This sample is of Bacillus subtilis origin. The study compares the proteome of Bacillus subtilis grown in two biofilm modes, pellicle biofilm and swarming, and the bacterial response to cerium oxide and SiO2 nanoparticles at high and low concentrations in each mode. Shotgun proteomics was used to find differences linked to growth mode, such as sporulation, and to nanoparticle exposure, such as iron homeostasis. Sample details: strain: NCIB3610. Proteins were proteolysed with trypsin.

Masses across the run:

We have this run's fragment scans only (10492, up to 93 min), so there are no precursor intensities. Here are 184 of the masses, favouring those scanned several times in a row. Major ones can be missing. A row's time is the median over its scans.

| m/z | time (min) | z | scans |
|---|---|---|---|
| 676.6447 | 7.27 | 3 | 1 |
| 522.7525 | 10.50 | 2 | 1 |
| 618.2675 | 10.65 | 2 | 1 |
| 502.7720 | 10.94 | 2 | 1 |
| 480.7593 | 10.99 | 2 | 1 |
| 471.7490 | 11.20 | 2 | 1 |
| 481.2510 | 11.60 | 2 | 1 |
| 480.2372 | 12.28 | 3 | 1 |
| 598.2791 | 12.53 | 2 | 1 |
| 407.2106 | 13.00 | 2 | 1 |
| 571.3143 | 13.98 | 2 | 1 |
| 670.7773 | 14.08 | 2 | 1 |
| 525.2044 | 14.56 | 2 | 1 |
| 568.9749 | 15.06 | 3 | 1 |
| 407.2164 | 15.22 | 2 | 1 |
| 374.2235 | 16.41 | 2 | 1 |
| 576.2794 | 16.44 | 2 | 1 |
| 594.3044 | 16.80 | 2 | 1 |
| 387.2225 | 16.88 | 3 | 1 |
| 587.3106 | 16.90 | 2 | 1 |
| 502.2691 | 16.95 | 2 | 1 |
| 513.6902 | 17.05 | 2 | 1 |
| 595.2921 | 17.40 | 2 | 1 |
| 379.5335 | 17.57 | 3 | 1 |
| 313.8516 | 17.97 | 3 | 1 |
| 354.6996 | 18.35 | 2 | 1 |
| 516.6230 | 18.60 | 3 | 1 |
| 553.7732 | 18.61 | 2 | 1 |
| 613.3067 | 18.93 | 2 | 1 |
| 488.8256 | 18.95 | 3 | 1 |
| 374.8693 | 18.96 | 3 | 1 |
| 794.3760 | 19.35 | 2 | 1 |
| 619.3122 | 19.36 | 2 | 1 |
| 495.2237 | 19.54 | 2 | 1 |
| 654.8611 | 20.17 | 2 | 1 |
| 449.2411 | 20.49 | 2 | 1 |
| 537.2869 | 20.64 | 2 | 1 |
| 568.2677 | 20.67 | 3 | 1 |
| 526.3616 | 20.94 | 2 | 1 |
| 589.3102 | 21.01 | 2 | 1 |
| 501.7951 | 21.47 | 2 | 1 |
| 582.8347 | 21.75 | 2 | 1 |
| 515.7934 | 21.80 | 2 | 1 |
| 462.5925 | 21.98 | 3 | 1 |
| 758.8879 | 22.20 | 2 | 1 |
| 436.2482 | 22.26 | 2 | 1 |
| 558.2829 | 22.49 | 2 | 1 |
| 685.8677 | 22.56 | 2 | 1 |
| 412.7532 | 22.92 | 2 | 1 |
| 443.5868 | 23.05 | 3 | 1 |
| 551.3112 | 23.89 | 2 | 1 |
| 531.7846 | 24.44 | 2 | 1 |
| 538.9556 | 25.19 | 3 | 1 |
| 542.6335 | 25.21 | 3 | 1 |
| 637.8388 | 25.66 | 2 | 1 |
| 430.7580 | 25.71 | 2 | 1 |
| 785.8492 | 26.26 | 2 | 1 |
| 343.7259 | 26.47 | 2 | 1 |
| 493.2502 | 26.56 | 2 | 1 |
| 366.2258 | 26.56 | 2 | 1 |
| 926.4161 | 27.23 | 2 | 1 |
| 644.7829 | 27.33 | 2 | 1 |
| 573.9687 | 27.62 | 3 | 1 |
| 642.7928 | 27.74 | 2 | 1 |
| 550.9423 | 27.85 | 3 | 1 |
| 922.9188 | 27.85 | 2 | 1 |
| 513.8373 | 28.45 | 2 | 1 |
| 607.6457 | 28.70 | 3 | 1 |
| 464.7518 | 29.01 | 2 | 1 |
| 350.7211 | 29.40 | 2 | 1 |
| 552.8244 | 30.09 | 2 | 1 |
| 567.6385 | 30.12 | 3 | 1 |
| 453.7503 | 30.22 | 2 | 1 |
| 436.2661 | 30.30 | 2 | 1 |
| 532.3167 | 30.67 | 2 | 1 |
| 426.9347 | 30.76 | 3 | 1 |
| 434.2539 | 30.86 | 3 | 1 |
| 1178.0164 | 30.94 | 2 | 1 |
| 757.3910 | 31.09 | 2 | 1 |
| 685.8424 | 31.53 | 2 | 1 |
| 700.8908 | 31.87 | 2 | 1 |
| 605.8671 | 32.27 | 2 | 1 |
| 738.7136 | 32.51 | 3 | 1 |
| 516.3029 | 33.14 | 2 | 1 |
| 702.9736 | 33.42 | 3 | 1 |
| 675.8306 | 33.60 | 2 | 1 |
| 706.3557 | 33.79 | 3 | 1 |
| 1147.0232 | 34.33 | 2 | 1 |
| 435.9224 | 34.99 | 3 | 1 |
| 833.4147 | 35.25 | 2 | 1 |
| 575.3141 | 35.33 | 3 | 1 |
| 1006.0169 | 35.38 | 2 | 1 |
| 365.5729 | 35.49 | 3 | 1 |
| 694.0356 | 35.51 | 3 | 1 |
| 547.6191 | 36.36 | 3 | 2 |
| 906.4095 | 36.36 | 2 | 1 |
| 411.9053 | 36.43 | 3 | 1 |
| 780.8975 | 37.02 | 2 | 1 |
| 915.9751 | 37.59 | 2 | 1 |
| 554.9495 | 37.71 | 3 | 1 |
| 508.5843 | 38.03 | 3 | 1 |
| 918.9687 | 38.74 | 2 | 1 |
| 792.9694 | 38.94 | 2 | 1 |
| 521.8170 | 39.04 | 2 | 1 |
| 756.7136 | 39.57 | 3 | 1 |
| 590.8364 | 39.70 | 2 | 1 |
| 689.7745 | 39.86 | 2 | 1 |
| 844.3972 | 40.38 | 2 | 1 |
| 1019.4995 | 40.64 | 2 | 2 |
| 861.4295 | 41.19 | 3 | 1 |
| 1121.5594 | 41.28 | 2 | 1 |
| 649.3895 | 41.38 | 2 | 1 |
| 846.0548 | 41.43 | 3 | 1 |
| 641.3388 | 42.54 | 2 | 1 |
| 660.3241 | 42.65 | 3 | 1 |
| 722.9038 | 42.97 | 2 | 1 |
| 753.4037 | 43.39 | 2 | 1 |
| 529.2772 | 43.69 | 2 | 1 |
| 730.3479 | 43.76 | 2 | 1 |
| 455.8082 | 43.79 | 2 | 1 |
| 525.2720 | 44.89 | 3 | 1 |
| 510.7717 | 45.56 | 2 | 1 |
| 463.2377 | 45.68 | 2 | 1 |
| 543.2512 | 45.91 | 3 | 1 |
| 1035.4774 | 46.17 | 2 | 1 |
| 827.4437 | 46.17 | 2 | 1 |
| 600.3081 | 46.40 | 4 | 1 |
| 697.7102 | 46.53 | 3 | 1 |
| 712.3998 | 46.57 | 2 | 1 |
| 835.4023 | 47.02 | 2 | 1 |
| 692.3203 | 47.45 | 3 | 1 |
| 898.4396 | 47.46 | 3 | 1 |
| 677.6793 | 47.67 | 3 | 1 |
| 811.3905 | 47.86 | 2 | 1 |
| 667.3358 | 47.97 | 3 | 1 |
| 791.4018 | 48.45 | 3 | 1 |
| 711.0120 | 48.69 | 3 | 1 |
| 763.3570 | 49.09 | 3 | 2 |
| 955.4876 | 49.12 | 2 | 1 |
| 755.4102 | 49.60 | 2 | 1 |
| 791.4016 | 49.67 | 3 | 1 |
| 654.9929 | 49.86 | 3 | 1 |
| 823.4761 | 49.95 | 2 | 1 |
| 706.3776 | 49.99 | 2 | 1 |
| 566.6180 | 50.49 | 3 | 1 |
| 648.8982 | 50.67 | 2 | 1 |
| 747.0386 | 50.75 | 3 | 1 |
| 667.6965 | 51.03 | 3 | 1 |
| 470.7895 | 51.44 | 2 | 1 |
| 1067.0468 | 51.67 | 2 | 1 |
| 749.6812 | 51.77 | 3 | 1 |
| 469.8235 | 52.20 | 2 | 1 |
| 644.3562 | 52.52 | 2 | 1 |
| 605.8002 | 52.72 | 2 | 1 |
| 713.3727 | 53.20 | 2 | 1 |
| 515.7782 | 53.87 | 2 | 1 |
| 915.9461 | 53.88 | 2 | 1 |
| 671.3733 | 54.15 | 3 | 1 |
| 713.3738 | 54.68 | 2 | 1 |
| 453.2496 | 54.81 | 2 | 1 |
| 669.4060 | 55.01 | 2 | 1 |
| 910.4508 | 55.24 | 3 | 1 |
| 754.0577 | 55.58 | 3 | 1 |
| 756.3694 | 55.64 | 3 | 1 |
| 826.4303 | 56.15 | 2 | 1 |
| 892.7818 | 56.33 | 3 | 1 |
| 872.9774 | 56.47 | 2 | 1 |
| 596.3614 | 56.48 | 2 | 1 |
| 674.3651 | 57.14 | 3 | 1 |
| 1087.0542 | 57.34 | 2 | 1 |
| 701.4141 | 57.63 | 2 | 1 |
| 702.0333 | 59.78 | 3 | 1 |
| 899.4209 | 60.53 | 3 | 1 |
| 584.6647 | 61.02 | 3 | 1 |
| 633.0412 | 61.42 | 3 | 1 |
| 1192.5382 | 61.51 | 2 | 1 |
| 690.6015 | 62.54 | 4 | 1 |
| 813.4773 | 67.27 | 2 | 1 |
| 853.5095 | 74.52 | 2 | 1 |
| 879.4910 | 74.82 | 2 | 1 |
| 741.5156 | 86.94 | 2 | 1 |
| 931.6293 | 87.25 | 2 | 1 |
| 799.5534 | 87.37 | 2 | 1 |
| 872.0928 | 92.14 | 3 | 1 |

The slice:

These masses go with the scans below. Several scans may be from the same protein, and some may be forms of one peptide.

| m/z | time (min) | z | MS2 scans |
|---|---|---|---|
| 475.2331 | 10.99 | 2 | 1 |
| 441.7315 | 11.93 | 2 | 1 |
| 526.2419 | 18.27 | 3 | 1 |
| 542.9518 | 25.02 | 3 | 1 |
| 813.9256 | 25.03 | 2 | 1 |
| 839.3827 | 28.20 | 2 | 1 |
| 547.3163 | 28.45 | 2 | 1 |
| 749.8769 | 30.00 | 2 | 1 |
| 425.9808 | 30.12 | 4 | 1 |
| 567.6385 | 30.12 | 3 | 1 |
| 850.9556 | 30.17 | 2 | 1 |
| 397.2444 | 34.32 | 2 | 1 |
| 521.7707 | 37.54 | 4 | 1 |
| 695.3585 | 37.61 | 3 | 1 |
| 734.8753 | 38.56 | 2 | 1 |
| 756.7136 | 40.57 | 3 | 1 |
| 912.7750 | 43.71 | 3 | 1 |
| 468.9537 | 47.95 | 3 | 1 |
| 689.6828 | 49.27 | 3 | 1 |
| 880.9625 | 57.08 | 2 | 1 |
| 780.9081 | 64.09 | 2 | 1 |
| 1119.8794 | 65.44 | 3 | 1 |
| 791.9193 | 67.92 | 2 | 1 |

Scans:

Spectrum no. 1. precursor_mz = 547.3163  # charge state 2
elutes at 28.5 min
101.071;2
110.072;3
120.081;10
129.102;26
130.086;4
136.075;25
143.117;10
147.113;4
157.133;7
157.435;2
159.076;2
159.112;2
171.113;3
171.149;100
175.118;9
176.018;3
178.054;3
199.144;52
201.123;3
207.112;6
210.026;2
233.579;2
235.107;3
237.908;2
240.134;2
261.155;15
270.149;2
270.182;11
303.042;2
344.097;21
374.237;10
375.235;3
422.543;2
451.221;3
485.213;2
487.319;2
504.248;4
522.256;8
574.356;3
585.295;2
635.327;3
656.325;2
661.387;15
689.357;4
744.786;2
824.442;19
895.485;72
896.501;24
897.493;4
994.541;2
Peaks accounted for: 171.149: a2, 895.485: y8, 199.144: b2, 129.102: y1-H2O, 136.075: imm. Y, 824.442: y7, 261.155: y2, 661.387: y6, 270.182: b3, 143.117: int. VA-CO, 374.237: y3, 207.112: int. AY-CO, 130.086: y1-NH3, 147.113: y1, 171.113: int. VA, 574.356: y5, 235.107: int. AY, 201.123: int. SL, 994.541: y9, 487.319: y4
Matches:
1) VVAYSSLINK (confident)
Source protein: Chromosomal replication initiator protein DnaA (dnaA, P05648)

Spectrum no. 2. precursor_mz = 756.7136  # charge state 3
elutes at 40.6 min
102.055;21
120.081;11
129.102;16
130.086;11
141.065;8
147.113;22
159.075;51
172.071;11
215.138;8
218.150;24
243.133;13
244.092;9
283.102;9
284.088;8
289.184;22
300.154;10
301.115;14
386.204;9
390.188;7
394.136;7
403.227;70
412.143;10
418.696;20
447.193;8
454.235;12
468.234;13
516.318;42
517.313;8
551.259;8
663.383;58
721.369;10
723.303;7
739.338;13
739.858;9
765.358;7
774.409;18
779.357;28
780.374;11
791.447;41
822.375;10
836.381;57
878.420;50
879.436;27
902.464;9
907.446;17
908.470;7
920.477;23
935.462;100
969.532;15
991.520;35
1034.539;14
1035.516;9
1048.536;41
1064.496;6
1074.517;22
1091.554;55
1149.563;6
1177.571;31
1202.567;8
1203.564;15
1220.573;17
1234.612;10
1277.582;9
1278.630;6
Peaks accounted for: no ion series assigned
Matches: not identified

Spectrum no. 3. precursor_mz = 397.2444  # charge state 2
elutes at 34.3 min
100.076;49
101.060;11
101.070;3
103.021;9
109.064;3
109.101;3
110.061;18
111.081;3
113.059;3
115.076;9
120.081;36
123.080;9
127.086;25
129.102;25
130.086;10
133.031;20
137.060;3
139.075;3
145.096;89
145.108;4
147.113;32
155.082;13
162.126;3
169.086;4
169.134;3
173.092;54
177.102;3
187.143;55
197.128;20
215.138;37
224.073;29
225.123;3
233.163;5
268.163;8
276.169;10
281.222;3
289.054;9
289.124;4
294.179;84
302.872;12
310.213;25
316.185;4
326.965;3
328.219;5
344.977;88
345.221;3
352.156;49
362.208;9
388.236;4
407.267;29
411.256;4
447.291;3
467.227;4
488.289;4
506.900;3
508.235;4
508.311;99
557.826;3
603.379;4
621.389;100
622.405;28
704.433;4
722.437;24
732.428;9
Peaks accounted for: 621.389: y5, 508.311: y4, 145.096: a2, 294.179: y2, 187.143: int. TI-CO, 173.092: b2, 215.138: int. TI, 120.081: imm. F, 147.113: y1, 407.267: y3, 310.213: int. ITL-H2O, 129.102: y1-H2O, 722.437: y6, 197.128: int. TI-H2O, 155.082: b2-H2O, 130.086: y1-NH3, 276.169: y2-H2O, 362.208: int. TLF, 268.163: b3-H2O, 328.219: int. ITL, 316.185: int. TIT, 388.236: prec-H2O^2, 603.379: y5-H2O, 704.433: y6-H2O
Matches:
1) ATITLFK (confident)
Source protein: Uncharacterized protein YjdB (yjdB, O31643)

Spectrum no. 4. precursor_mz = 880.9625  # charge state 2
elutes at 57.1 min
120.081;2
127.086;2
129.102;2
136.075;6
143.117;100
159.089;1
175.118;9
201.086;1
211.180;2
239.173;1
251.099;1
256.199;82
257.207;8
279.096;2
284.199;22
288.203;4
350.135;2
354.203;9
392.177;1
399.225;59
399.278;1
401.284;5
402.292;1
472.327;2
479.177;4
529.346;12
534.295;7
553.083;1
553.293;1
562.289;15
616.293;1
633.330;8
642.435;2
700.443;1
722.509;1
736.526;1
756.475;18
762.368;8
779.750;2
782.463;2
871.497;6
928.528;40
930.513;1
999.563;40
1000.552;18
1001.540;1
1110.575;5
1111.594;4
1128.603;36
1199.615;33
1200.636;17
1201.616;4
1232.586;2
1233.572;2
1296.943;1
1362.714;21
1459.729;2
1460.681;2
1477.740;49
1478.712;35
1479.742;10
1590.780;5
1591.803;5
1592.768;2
Peaks accounted for: no ion series assigned
Matches: unassigned

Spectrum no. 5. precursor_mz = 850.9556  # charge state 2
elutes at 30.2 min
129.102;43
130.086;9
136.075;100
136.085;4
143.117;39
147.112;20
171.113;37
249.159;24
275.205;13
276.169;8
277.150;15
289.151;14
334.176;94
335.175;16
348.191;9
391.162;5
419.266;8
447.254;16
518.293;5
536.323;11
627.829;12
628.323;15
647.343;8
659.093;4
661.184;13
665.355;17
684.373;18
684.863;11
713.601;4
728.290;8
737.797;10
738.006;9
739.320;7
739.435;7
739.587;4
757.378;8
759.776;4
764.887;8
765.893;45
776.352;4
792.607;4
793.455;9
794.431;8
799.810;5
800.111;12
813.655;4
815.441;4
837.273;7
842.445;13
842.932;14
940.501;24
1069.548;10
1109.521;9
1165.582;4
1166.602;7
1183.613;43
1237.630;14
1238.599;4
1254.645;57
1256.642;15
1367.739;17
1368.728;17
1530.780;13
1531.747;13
Peaks accounted for: 136.075: imm. Y, 334.176: b3, 1254.645: y10, 765.893: y12^2, 129.102: y1-H2O, 1183.613: y9, 143.117: a2, 171.113: b2, 147.112: y1, 684.373: y11^2, 665.355: y5, 1367.739: y11, 447.254: b4, 1237.630: y10-NH3, 275.205: y2, 1530.780: y12, 842.445: prec-NH3^2, 627.829: y10^2, 536.323: y4, 1069.548: y8, 793.455: y6, 130.086: y1-NH3, 348.191: int. YLA, 419.266: a4, 757.378: y12-NH3^2, 647.343: y5-H2O, 276.169: int. FK, 1166.602: y9-NH3, 518.293: b5, 391.162: int. NEF, 815.441: y13^2, 1165.582: b10
Matches:
1) AVYLANEFKENFKK (confident)
Source protein: Phosphoenolpyruvate carboxykinase (ATP) (pckA, P54418)

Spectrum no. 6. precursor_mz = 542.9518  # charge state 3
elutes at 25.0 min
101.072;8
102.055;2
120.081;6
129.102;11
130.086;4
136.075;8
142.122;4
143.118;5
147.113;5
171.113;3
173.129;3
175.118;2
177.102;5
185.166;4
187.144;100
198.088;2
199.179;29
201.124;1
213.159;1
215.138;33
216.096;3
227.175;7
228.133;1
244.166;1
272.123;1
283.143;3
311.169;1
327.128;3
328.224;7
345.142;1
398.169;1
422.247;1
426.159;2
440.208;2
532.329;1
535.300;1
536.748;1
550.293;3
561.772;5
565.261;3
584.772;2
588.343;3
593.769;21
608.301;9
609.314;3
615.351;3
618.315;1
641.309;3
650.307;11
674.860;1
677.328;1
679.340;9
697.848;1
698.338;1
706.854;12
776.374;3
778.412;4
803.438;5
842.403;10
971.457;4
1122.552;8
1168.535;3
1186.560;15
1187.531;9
Peaks accounted for: 187.144: a2, 215.138: b2, 199.179: int. IL-CO, 593.769: y11^2, 1186.560: y11, 706.854: y13^2, 650.307: y12^2, 129.102: y1-H2O, 842.403: y7, 679.340: y6, 608.301: y5, 136.075: imm. Y, 328.224: b3, 227.175: int. IL, 143.118: int. IG-CO, 561.772: y11-CH4SO^2, 147.113: y1, 971.457: y8, 130.086: y1-NH3, 641.309: y12-H2O^2, 565.261: y10^2, 216.096: int. GGT, 171.113: int. IG, 1168.535: y11-H2O, 584.772: y11-H2O^2, 198.088: int. GGT-H2O, 102.055: imm. E, 228.133: int. IGG, 618.315: y12-CH4SO^2, 422.247: y3, 674.860: y13-CH4SO^2, 536.748: y9^2, 698.338: y13-NH3^2, 697.848: y13-H2O^2
Matches:
1) TILIGGTEYAGEM[Oxidation]KK (confident)
Source protein: Phosphoenolpyruvate carboxykinase (ATP) (pckA, P54418)

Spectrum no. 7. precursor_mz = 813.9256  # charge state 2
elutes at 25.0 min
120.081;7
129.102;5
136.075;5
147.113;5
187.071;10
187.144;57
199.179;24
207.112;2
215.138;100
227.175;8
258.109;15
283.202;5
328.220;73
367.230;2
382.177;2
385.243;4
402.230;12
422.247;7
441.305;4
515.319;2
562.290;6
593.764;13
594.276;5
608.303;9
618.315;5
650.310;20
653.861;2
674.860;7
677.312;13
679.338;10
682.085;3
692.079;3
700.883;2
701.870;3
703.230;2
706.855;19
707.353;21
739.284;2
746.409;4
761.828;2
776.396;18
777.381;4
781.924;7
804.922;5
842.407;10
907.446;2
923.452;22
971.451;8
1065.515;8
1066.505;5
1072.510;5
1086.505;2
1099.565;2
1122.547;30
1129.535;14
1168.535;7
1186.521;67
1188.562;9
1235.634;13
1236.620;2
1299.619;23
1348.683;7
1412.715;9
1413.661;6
Same neutral mass as scan 6, in a different charge state and at about the same time. Recurring here: scan 6's y3, y5, y6, y7, y8, y11^2, y12^2 and y13^2.
Peaks accounted for: 215.138: b2, 328.220: b3, 1186.521: y11, 187.144: a2, 199.179: int. IL-CO, 1299.619: y12, 707.353: y13^2 M+1, 650.310: y12^2, 706.855: y13^2, 258.109: int. AGE, 1129.535: y10, 593.764: y11^2, 187.071: int. GE, 842.407: y7, 679.338: y6, 1412.715: y13, 608.303: y5, 971.451: y8, 227.175: int. IL, 1065.515: y10-CH4SO, 781.924: prec-CH4SO^2, 422.247: y3, 674.860: y13-CH4SO^2, 1168.535: y11-H2O, 804.922: prec-H2O^2, 136.075: imm. Y, 147.113: y1, 618.315: y12-CH4SO^2, 1072.510: y9, 129.102: y1-H2O, 441.305: b4, 907.446: y8-CH4SO
Matches:
1) TILIGGTEYAGEM[Oxidation]KK (confident)
Source protein: Phosphoenolpyruvate carboxykinase (ATP) (pckA, P54418)

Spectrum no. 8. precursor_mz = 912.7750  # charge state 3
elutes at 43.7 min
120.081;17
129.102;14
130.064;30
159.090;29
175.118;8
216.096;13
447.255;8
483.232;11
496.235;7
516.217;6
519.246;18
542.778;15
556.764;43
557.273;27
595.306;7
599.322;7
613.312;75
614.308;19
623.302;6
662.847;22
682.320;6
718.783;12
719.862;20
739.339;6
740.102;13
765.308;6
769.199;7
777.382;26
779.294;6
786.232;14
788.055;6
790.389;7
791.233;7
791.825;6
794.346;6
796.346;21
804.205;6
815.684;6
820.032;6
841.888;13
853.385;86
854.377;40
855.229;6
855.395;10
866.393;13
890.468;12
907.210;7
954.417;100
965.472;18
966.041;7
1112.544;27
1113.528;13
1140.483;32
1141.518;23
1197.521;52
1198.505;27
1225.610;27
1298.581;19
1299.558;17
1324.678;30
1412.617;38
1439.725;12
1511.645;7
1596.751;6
Peaks accounted for: 954.417: y10, 853.385: y9, 613.312: b11^2, 1197.521: y12, 556.764: b10^2, 1412.617: y14, 1140.483: y11, 1324.678: b12, 159.090: imm. W, 1225.610: b11, 1112.544: b10, 662.847: b12^2, 796.346: y8, 719.862: b13^2, 1298.581: y13, 519.246: y5, 965.472: b9, 120.081: imm. F, 216.096: int. NT, 866.393: b8, 483.232: b9^2, 175.118: y1, 790.389: b15-NH3^2, 739.339: y7, 623.302: b5, 682.320: y6
Matches:
1) KIDEHGADVFLVNTGWTGGGYGTGER (confident)
Source protein: Phosphoenolpyruvate carboxykinase (ATP) (pckA, P54418)

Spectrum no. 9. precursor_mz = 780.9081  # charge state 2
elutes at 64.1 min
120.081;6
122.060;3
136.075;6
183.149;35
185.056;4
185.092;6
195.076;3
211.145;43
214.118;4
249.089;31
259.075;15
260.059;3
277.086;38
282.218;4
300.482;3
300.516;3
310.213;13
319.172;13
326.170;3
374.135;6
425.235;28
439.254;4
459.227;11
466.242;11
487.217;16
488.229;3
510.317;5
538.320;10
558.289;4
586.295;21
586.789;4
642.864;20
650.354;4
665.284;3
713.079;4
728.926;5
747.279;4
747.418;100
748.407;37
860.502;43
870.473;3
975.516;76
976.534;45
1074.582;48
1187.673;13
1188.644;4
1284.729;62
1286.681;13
Peaks accounted for: 747.418: y7, 975.516: y9, 1284.729: y12, 1074.582: y10, 860.502: y8, 211.145: int. PL, 277.086: b2, 183.149: int. PL-CO, 249.089: a2, 425.235: int. PLVD, 586.295: b5, 642.864: y12^2, 487.217: b4, 259.075: b2-H2O, 310.213: int. PLV, 319.172: y3, 1187.673: y11, 459.227: a4, 466.242: y4, 538.320: int. PLVDL, 374.135: b3, 120.081: imm. F, 439.254: int. EPLV, 650.354: y6, 326.170: int. DLP
Matches:
1) M[Oxidation]EPLVDLPALFSGR (confident)
Source protein: Cytochrome c biogenesis protein ResC (resC, P35162)

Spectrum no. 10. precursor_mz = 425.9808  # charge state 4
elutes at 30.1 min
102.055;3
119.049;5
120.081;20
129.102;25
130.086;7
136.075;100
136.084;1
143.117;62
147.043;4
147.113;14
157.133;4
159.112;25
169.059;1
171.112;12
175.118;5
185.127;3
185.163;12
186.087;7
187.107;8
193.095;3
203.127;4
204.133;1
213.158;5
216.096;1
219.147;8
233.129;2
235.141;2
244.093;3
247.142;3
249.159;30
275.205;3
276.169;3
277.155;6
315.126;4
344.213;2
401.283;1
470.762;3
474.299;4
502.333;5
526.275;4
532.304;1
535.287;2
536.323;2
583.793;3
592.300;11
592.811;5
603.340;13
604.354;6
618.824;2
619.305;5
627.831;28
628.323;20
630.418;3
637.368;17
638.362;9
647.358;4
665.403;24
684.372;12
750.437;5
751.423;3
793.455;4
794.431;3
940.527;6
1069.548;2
Same neutral mass as scan 5, in a different charge state and at about the same time. Recurring here: scan 5's b2, y1, y2, y4, y6, y8, y10^2 and y11^2.
Peaks accounted for: 136.075: imm. Y, 143.117: a2, 249.159: int. YL-CO, 627.831: y10^2, 129.102: y1-H2O, 120.081: imm. F, 147.113: y1, 171.112: b2, 684.372: y11^2, 592.300: y9^2, 186.087: int. AN, 130.086: y1-NH3, 277.155: int. YL, 940.527: y7, 619.305: y10-NH3^2, 157.133: int. LA-CO, 793.455: y6, 647.358: y5-H2O, 526.275: y8-H2O^2, 203.127: y3-NH3^2, 244.093: int. NE, 276.169: int. FK, 185.127: int. LA, 583.793: y9-NH3^2, 275.205: y2, 102.055: imm. E, 470.762: y7^2, 618.824: y10-H2O^2, 535.287: y8^2, 536.323: y4, 1069.548: y8, 216.096: int. NE-CO
Matches:
1) AVYLANEFKENFKK (confident)
Source protein: Phosphoenolpyruvate carboxykinase (ATP) (pckA, P54418)

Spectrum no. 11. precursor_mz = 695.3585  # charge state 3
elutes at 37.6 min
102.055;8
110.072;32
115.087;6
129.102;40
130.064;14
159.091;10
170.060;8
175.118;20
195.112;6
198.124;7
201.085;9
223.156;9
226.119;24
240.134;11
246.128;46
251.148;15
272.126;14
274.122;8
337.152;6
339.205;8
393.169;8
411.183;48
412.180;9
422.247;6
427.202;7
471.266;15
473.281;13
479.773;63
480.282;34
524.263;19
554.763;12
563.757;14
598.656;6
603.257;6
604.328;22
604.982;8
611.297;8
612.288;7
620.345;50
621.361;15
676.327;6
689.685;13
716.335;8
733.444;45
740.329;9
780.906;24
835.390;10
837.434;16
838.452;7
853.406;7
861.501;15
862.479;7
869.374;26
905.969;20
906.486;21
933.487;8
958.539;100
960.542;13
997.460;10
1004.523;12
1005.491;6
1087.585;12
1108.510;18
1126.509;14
Peaks accounted for: 958.539: y8, 479.773: y8^2, 620.345: y5, 411.183: b3, 246.128: a2, 733.444: y6, 110.072: imm. H, 869.374: b7, 226.119: int. PQ, 780.906: y13^2, 175.118: y1, 905.969: y15^2, 524.263: b4, 1108.510: b9-H2O, 837.434: y14^2, 251.148: int. IH, 471.266: y8-NH3^2, 861.501: y7, 1126.509: b9, 563.757: b9^2, 473.281: y4, 689.685: prec-NH3^3, 1087.585: y9, 554.763: b9-H2O^2, 997.460: b8, 223.156: int. IH-CO, 740.329: b6, 102.055: imm. E, 611.297: b5, 274.122: b2, 393.169: b3-H2O, 612.288: b10^2, 198.124: int. PQ-CO, 676.327: b11^2
Matches:
1) C[Carbamidomethyl]IHLSEEKEPQIFNAIR (confident)
Source protein: Phosphoenolpyruvate carboxykinase (ATP) (pckA, P54418)

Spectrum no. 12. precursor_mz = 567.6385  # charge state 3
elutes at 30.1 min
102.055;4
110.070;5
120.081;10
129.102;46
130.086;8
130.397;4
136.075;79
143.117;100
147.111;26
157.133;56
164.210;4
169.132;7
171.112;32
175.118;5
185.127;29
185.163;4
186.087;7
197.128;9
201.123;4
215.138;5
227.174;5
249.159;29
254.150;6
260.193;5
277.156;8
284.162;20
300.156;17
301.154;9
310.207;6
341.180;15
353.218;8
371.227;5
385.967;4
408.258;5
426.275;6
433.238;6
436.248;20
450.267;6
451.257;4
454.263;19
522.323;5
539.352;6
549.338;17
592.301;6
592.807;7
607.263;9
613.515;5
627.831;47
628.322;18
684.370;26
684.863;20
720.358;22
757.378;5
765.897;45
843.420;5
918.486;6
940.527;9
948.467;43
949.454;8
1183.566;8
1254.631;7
The same neutral mass as scan 10, in a different charge state and at about the same time. Shared peaks include scan 10's b2, y1, y7, y9^2, y10^2 and y11^2.
Peaks accounted for: 143.117: a2, 136.075: imm. Y, 157.133: int. LA-CO, 627.831: y10^2, 129.102: y1-H2O, 765.897: y12^2, 171.112: b2, 249.159: int. YL-CO, 185.127: int. LA, 684.370: y11^2, 147.111: y1, 120.081: imm. F, 940.527: y7, 130.086: y1-NH3, 277.156: int. YL, 592.807: y9^2 M+1, 1254.631: y10, 186.087: int. AN, 592.301: y9^2, 757.378: y12-NH3^2, 102.055: imm. E
Matches:
1) AVYLANEFKENFKK (fairly confident)
Source protein: Phosphoenolpyruvate carboxykinase (ATP) (pckA, P54418)

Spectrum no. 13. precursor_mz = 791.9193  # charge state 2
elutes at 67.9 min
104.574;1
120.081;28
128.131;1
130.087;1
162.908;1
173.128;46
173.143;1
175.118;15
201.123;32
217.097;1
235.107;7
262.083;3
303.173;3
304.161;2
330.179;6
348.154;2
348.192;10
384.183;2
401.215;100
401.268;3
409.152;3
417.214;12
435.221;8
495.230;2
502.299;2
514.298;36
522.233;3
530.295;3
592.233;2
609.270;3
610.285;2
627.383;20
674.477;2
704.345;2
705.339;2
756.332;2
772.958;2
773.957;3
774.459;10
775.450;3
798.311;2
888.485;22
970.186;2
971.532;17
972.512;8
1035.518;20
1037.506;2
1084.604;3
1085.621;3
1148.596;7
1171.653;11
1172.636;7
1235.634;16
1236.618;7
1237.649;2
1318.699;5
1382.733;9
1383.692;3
Peaks accounted for: 401.215: y3, 173.128: a2, 514.298: y4, 201.123: b2, 120.081: imm. F, 888.485: y7, 627.383: y5, 1035.518: y8, 971.532: y8-CH4SO, 1235.634: y10, 175.118: y1, 417.214: b4-H2O, 1171.653: y10-CH4SO, 774.459: y6, 348.192: b3, 1382.733: y11, 435.221: b4, 235.107: int. FS, 1148.596: y9, 330.179: b3-H2O, 530.295: b5-H2O, 409.152: int. M[Oxidation]NF, 495.230: int. FSIM[Oxidation], 304.161: y2, 384.183: y3-NH3, 217.097: int. FS-H2O
Matches:
1) SIFSIM[Oxidation]NFLLPER (confident)
Source protein: Phosphoenolpyruvate carboxykinase (ATP) (pckA, P54418)

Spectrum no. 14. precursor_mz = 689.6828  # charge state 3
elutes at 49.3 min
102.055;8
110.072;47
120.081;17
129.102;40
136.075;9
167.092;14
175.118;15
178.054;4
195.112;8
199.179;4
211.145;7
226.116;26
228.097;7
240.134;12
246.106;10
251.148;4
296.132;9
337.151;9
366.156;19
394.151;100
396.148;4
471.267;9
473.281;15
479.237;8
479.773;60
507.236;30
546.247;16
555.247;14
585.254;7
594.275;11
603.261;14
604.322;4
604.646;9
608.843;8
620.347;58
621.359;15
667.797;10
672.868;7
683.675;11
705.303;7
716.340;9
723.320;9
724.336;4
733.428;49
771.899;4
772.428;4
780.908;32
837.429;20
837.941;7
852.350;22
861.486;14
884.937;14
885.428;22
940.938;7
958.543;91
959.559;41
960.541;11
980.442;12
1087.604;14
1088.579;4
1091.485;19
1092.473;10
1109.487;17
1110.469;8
Relative to scan 11, this peptide measures about 17.03 Da lighter. The peaks in common include scan 11's y4, y5, y6, y7, y8, y8^2, y13^2 and y14^2. Shifted by that mass: that scan's b3 to 394.151, b4 to 507.236, b5 to 594.275, b7 to 852.350, b8 to 980.442.
Peaks accounted for: 394.151: b3, 958.543: y8, 479.773: y8^2, 620.347: y5, 733.428: y6, 110.072: imm. H, 780.908: y13^2, 507.236: b4, 226.116: int. PQ, 852.350: b7, 837.429: y14^2, 366.156: a3, 1091.485: b9-H2O, 1109.487: b9, 120.081: imm. F, 546.247: b9-H2O^2, 175.118: y1, 473.281: y4, 861.486: y7, 555.247: b9^2, 980.442: b8, 594.275: b5, 683.675: prec-H2O^3, 1092.473: b9-NH3, 667.797: b11^2, 471.267: y8-NH3^2, 723.320: b6, 479.237: a4, 102.055: imm. E, 672.868: y11^2, 705.303: b6-H2O, 251.148: int. IH, 724.336: b12^2, 771.899: y13-H2O^2
Matches:
1) C[Pyro-carbamidomethyl]IHLSEEKEPQIFNAIR (leaning)
Source protein: Phosphoenolpyruvate carboxykinase (ATP) (pckA, P54418), if the peptide is right

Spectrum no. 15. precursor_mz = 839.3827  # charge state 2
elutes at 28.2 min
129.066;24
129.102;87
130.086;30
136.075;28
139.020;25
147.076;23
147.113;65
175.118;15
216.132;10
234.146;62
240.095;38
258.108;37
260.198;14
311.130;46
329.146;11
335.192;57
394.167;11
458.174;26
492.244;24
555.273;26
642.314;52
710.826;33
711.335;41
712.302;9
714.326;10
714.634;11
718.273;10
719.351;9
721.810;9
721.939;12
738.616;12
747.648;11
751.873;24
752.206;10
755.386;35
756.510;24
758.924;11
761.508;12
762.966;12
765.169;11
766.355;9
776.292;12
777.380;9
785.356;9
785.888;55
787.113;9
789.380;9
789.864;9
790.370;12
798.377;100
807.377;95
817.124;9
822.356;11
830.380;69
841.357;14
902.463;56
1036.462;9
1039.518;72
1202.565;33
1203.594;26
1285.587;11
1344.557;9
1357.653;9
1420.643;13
Peaks accounted for: 807.377: prec-CH4SO^2, 129.102: y1-H2O, 1039.518: y9, 830.380: prec-H2O^2, 147.113: y1, 234.146: y2, 335.192: y3, 902.463: y8, 642.314: y6, 311.130: b3-H2O, 240.095: b2-H2O, 258.108: b2, 755.386: y7, 710.826: y12^2, 1202.565: y10, 130.086: y1-NH3, 136.075: imm. Y, 458.174: b4-H2O, 555.273: y5, 1420.643: y12, 776.292: b6, 329.146: b3, 216.132: y2-H2O, 766.355: y13-NH3^2, 1036.462: b8, 712.302: b6-CH4SO
Matches:
1) EQAM[Oxidation]YHFLSGYTSK (confident)
Source protein: Phosphoenolpyruvate carboxykinase (ATP) (pckA, P54418)

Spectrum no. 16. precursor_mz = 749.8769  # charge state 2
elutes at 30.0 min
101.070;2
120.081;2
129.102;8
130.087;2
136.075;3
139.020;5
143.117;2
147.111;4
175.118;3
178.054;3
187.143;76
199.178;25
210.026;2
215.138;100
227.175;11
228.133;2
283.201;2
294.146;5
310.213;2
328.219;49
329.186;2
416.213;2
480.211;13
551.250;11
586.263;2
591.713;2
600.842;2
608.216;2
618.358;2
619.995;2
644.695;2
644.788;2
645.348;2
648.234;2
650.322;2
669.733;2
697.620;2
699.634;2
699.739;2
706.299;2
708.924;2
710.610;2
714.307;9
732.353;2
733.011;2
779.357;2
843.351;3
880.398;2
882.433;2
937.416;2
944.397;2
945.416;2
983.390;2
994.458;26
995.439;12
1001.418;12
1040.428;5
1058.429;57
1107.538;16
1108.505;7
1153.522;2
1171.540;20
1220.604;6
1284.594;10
Against scan 6, the neutral mass is about 128.09 Da lighter. Shared peaks include that scan's b2, b3 and y1. Shifted by that mass: that scan's y3 to 294.146 (y2 here), y5 to 480.211 (y4 here), y6 to 551.250 (y5 here), y7 to 714.307 (y6 here), y8 to 843.351 (y7 here).
Peaks accounted for: 215.138: b2, 187.143: a2, 1058.429: y10, 328.219: b3, 199.178: int. IL-CO, 1171.540: y11, 480.211: y4, 1001.418: y9, 227.175: int. IL, 551.250: y5, 1284.594: y12, 714.307: y6, 129.102: y1-H2O, 1220.604: y12-CH4SO, 1040.428: y10-H2O, 294.146: y2, 147.111: y1, 136.075: imm. Y, 843.351: y7, 779.357: y7-CH4SO, 228.133: int. IGG, 310.213: b3-H2O, 937.416: y9-CH4SO, 880.398: y8-CH4SO, 983.390: y9-H2O, 130.087: y1-NH3, 1153.522: y11-H2O, 944.397: y8, 416.213: y4-CH4SO, 586.263: y11^2
Matches:
1) TILIGGTEYAGEM[Oxidation]K (confident)
Source protein: Phosphoenolpyruvate carboxykinase (ATP) (pckA, P54418)

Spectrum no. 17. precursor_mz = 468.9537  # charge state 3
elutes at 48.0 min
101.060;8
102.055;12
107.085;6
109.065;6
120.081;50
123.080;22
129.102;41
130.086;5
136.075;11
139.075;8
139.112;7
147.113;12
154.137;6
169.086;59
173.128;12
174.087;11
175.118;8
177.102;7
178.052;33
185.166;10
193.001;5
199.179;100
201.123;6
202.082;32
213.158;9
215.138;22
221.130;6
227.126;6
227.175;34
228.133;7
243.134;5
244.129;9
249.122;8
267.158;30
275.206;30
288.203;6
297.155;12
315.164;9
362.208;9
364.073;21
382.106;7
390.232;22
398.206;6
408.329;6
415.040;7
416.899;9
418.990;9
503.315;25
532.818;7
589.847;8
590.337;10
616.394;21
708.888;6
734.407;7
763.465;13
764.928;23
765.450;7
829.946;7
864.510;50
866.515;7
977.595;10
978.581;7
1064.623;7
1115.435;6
Peaks accounted for: 199.179: a2, 120.081: imm. F, 864.510: y7, 129.102: y1-H2O, 227.175: b2, 202.082: int. NS, 275.206: y2, 503.315: y4, 390.232: y3, 215.138: int. IT, 616.394: y5, 763.465: y6, 173.128: int. SI-CO, 147.113: y1, 297.155: int. INS-H2O, 174.087: int. NS-CO, 977.595: y8, 315.164: int. INS, 244.129: int. DK, 249.122: int. TF, 532.818: y9^2, 1064.623: y9, 228.133: int. IN, 201.123: int. SI, 130.086: y1-NH3
Matches:
1) LINSITFLIDKK (confident)
Source protein: Putative lipoprotein YvcA (yvcA, O06965)

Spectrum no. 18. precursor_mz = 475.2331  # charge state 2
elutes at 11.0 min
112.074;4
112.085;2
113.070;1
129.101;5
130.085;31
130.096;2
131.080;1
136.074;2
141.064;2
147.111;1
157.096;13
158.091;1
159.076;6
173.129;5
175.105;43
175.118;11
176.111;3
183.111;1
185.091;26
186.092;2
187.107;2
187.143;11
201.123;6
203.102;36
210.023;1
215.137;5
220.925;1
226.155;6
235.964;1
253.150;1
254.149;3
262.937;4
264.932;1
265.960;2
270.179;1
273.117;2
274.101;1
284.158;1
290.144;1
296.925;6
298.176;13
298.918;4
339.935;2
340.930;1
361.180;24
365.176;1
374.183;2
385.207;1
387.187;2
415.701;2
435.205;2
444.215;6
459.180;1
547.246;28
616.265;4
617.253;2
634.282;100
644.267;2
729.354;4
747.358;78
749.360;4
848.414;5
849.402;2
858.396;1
Peaks accounted for: 634.282: y6, 747.358: y7, 175.105: a2, 203.102: b2, 547.246: y5, 185.091: b2-H2O, 361.180: y3, 298.176: b3-H2O, 175.118: y1, 187.143: int. TL-CO, 201.123: int. LS, 159.076: int. SA, 848.414: y8, 173.129: int. LS-CO, 215.137: int. TL, 616.265: y6-H2O, 729.354: y7-H2O, 141.064: int. SA-H2O, 415.701: y8-H2O^2, 617.253: y6-NH3, 387.187: int. LSAD, 112.085: imm. R-NH3, 273.117: y2-NH3, 374.183: y7^2, 158.091: y1-NH3, 385.207: b4-H2O, 290.144: y2, 183.111: int. LS-H2O, 365.176: y7-H2O^2, 274.101: int. SAD, 459.180: y4-NH3, 131.080: int. SA-CO
Matches:
1) TTLSADADR (confident)
Source protein: Phosphoenolpyruvate carboxykinase (ATP) (pckA, P54418)

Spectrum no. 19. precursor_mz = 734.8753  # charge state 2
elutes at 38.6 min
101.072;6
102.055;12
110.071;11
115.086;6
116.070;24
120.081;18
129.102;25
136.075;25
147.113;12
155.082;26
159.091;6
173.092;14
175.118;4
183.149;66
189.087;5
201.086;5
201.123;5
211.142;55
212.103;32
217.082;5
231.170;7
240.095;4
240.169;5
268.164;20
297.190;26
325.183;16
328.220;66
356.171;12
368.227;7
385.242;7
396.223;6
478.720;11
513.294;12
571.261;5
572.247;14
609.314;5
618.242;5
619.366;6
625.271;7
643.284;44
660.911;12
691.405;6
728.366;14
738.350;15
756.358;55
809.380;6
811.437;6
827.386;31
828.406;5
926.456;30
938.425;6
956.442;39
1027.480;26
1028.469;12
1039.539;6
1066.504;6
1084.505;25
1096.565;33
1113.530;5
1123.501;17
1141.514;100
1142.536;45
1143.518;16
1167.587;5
Peaks accounted for: 1141.514: b12, 183.149: int. PL-CO, 328.220: y3, 211.142: int. PL, 756.358: b7, 643.284: b6, 956.442: b9, 1096.565: y12-NH3, 212.103: int. GGP, 827.386: b8, 155.082: int. GP, 1027.480: b10, 1084.505: b11, 268.164: int. GPL, 120.081: imm. F, 1123.501: b12-H2O, 325.183: int. GGPL, 738.350: b7-H2O, 173.092: int. AQ[Deamidated]-CO, 728.366: a7, 572.247: b5, 356.171: b3, 513.294: y6, 110.071: imm. H, 478.720: b9^2, 231.170: y2, 625.271: b6-H2O, 385.242: y4, 938.425: b9-H2O, 809.380: b8-H2O, 1066.504: b11-H2O, 189.087: int. TD-CO, 217.082: int. TD, 1113.530: a12, 571.261: b12^2, 201.086: int. AQ[Deamidated]
Matches:
1) FAHTDAIAQ[Deamidated]AGGPLV (confident)
Source protein: Phosphoenolpyruvate carboxykinase (ATP) (pckA, P54418)

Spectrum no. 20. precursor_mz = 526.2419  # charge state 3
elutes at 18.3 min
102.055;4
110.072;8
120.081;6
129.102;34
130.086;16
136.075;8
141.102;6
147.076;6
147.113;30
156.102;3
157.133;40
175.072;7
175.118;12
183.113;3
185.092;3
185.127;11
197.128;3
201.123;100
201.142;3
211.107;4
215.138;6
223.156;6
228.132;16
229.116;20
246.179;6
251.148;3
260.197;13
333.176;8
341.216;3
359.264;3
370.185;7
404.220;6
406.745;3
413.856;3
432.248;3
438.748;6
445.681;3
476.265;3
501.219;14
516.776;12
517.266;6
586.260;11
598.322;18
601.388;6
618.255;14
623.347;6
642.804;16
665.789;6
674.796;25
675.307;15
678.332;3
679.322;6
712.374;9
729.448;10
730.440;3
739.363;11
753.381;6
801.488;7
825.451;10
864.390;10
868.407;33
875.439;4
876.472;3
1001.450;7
Peaks accounted for: 201.123: a2, 129.102: y1-H2O, 147.113: y1, 674.796: y12^2, 229.116: b2, 130.086: y1-NH3, 642.804: y12-CH4SO^2, 618.255: y11^2, 501.219: y9^2, 586.260: y11-CH4SO^2, 864.390: y8, 333.176: y3, 110.072: imm. H, 1001.450: y9, 665.789: y12-H2O^2, 211.107: b2-H2O, 102.055: imm. E, 432.248: y4
Matches:
1) DILSM[Oxidation]HC[Carbamidomethyl]SANVGEK (confident)
Source protein: Phosphoenolpyruvate carboxykinase (ATP) (pckA, P54418)

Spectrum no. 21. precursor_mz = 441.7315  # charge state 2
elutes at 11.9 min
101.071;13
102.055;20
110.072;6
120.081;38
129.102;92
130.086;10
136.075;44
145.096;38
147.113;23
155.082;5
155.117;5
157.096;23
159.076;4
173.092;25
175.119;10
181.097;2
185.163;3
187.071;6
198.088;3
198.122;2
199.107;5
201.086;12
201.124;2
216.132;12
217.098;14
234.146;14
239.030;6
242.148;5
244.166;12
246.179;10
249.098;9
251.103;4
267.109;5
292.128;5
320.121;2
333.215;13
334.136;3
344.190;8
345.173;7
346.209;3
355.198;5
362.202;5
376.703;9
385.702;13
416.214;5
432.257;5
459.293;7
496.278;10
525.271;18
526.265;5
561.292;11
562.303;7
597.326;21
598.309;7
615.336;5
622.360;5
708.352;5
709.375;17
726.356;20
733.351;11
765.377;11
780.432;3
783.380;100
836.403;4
Peaks accounted for: 783.380: y7, 129.102: a2, 136.075: imm. Y, 147.113: y1, 157.096: b2, 597.326: y5, 726.356: y6, 102.055: imm. E, 333.215: y3, 765.377: y7-H2O, 130.086: y1-NH3, 496.278: y4, 246.179: y2, 187.071: int. GE, 708.352: y6-H2O, 251.103: int. YS, 159.076: int. GE-CO
Matches:
1) VGETYSVK (confident)
Source protein: Uncharacterized protein YjdB (yjdB, O31643)

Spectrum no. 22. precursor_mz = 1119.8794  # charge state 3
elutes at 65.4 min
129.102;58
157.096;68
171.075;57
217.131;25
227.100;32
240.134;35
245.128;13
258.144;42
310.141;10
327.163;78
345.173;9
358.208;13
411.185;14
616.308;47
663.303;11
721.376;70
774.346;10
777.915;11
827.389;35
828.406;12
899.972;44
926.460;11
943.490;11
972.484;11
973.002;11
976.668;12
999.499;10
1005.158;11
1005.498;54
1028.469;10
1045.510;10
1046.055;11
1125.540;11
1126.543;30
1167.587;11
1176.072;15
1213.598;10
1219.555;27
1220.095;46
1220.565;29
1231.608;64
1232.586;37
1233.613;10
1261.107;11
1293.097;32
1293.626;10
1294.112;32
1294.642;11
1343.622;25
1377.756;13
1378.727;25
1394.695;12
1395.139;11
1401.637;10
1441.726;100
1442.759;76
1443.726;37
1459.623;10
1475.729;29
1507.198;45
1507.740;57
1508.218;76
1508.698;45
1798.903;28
Peaks accounted for: 1441.726: y13, 327.163: b4-H2O, 721.376: y13^2, 157.096: b2, 1231.608: y11, 129.102: a2, 616.308: y11^2, 1507.198: y27^2, 899.972: y16^2, 258.144: b3, 827.389: y7, 240.134: b3-H2O, 1293.097: y23^2, 227.100: int. PE, 217.131: int. PF-CO, 1343.622: y24^2, 1176.072: y21^2, 245.128: int. PF, 358.208: int. PFL, 1125.540: y20^2, 943.490: y17^2, 926.460: y8, 777.915: y14^2, 1213.598: y11-H2O, 1045.510: y9-H2O, 345.173: b4
Matches:
1) GVTSPETTFSTC[Carbamidomethyl]FGSPFLPLPAHVYAEM[Oxidation]LGK (fairly confident)
Source protein: Phosphoenolpyruvate carboxykinase (ATP) (pckA, P54418)

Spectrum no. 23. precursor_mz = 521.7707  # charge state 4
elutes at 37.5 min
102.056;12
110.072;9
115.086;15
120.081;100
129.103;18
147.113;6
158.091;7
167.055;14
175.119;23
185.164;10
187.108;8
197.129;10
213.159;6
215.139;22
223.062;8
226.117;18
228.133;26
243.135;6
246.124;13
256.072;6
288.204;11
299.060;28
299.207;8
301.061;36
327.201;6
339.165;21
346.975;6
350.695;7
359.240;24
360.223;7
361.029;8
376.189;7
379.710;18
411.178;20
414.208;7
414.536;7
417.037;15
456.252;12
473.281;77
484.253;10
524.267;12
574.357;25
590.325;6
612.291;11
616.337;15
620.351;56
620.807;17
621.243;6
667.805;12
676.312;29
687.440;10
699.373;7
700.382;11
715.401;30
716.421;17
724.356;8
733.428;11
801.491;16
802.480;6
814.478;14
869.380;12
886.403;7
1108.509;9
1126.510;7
The same neutral mass as scan 11, at another charge and at about the same time. The peaks in common include scan 11's b7, b9, b10^2, b11^2, y1, y4, y5 and y6.
Peaks accounted for: 120.081: imm. F, 473.281: y4, 620.351: y5, 676.312: b11^2, 359.240: y3, 175.119: y1, 411.178: b3, 226.117: int. PQ, 716.421: y6-NH3, 246.124: a2, 102.056: imm. E, 524.267: b4, 667.805: b11-NH3^2, 869.380: b7, 456.252: y4-NH3, 612.291: b10^2, 288.204: y2, 733.428: y6, 1108.509: b9-H2O, 110.072: imm. H, 724.356: b12-NH3^2, 1126.510: b9, 158.091: y1-NH3
Matches:
1) C[Carbamidomethyl]IHLSEEKEPQIFNAIR (confident)
Source protein: Phosphoenolpyruvate carboxykinase (ATP) (pckA, P54418)

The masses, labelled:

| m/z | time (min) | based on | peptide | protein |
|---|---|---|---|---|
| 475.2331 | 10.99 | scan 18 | TTLSADADR | pckA |
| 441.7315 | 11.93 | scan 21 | VGETYSVK | yjdB |
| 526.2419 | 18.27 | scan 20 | DILSM[Oxidation]HC[Carbamidomethyl]SANVGEK | pckA |
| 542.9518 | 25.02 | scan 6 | TILIGGTEYAGEM[Oxidation]KK | pckA |
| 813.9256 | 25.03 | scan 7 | TILIGGTEYAGEM[Oxidation]KK | pckA |
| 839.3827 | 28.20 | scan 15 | EQAM[Oxidation]YHFLSGYTSK | pckA |
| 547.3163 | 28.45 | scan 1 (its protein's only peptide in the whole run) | VVAYSSLINK | dnaA (rests on one peptide) |
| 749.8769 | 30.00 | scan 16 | TILIGGTEYAGEM[Oxidation]K | pckA |
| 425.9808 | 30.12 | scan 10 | AVYLANEFKENFKK | pckA |
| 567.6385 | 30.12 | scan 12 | AVYLANEFKENFKK | pckA |
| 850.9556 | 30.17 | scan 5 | AVYLANEFKENFKK | pckA |
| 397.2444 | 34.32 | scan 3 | ATITLFK | yjdB |
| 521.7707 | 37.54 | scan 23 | C[Carbamidomethyl]IHLSEEKEPQIFNAIR | pckA |
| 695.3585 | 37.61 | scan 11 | C[Carbamidomethyl]IHLSEEKEPQIFNAIR | pckA |
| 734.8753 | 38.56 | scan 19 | FAHTDAIAQ[Deamidated]AGGPLV | pckA |
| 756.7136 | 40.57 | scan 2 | no label | - |
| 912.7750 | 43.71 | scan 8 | KIDEHGADVFLVNTGWTGGGYGTGER | pckA |
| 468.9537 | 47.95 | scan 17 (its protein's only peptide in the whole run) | LINSITFLIDKK | yvcA (rests on one peptide) |
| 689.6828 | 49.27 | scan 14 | C[Pyro-carbamidomethyl]IHLSEEKEPQIFNAIR (uncertain) | pckA, if the peptide is right |
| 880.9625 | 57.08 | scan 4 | no label | - |
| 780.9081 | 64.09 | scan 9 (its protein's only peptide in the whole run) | M[Oxidation]EPLVDLPALFSGR | resC (rests on one peptide) |
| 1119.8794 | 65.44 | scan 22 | GVTSPETTFSTC[Carbamidomethyl]FGSPFLPLPAHVYAEM[Oxidation]LGK | pckA |
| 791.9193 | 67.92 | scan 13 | SIFSIM[Oxidation]NFLLPER | pckA |

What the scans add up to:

- Scans 3 and 21: 2 peptides of Uncharacterized protein YjdB (yjdB, O31643). These scans cover residues 58-65 and 96-102 of its 115 residues.
- Scans 5, 6, 7, 8, 10, 11, 12, 13, 15, 16, 18, 19, 20, 22 and 23: 11 peptides of Phosphoenolpyruvate carboxykinase (ATP) (pckA, P54418). These scans cover residues 184-225, 240-248, 274-290, 362-375, 382-438 and 499-527 of its 527 residues. Scan 14 may belong here too.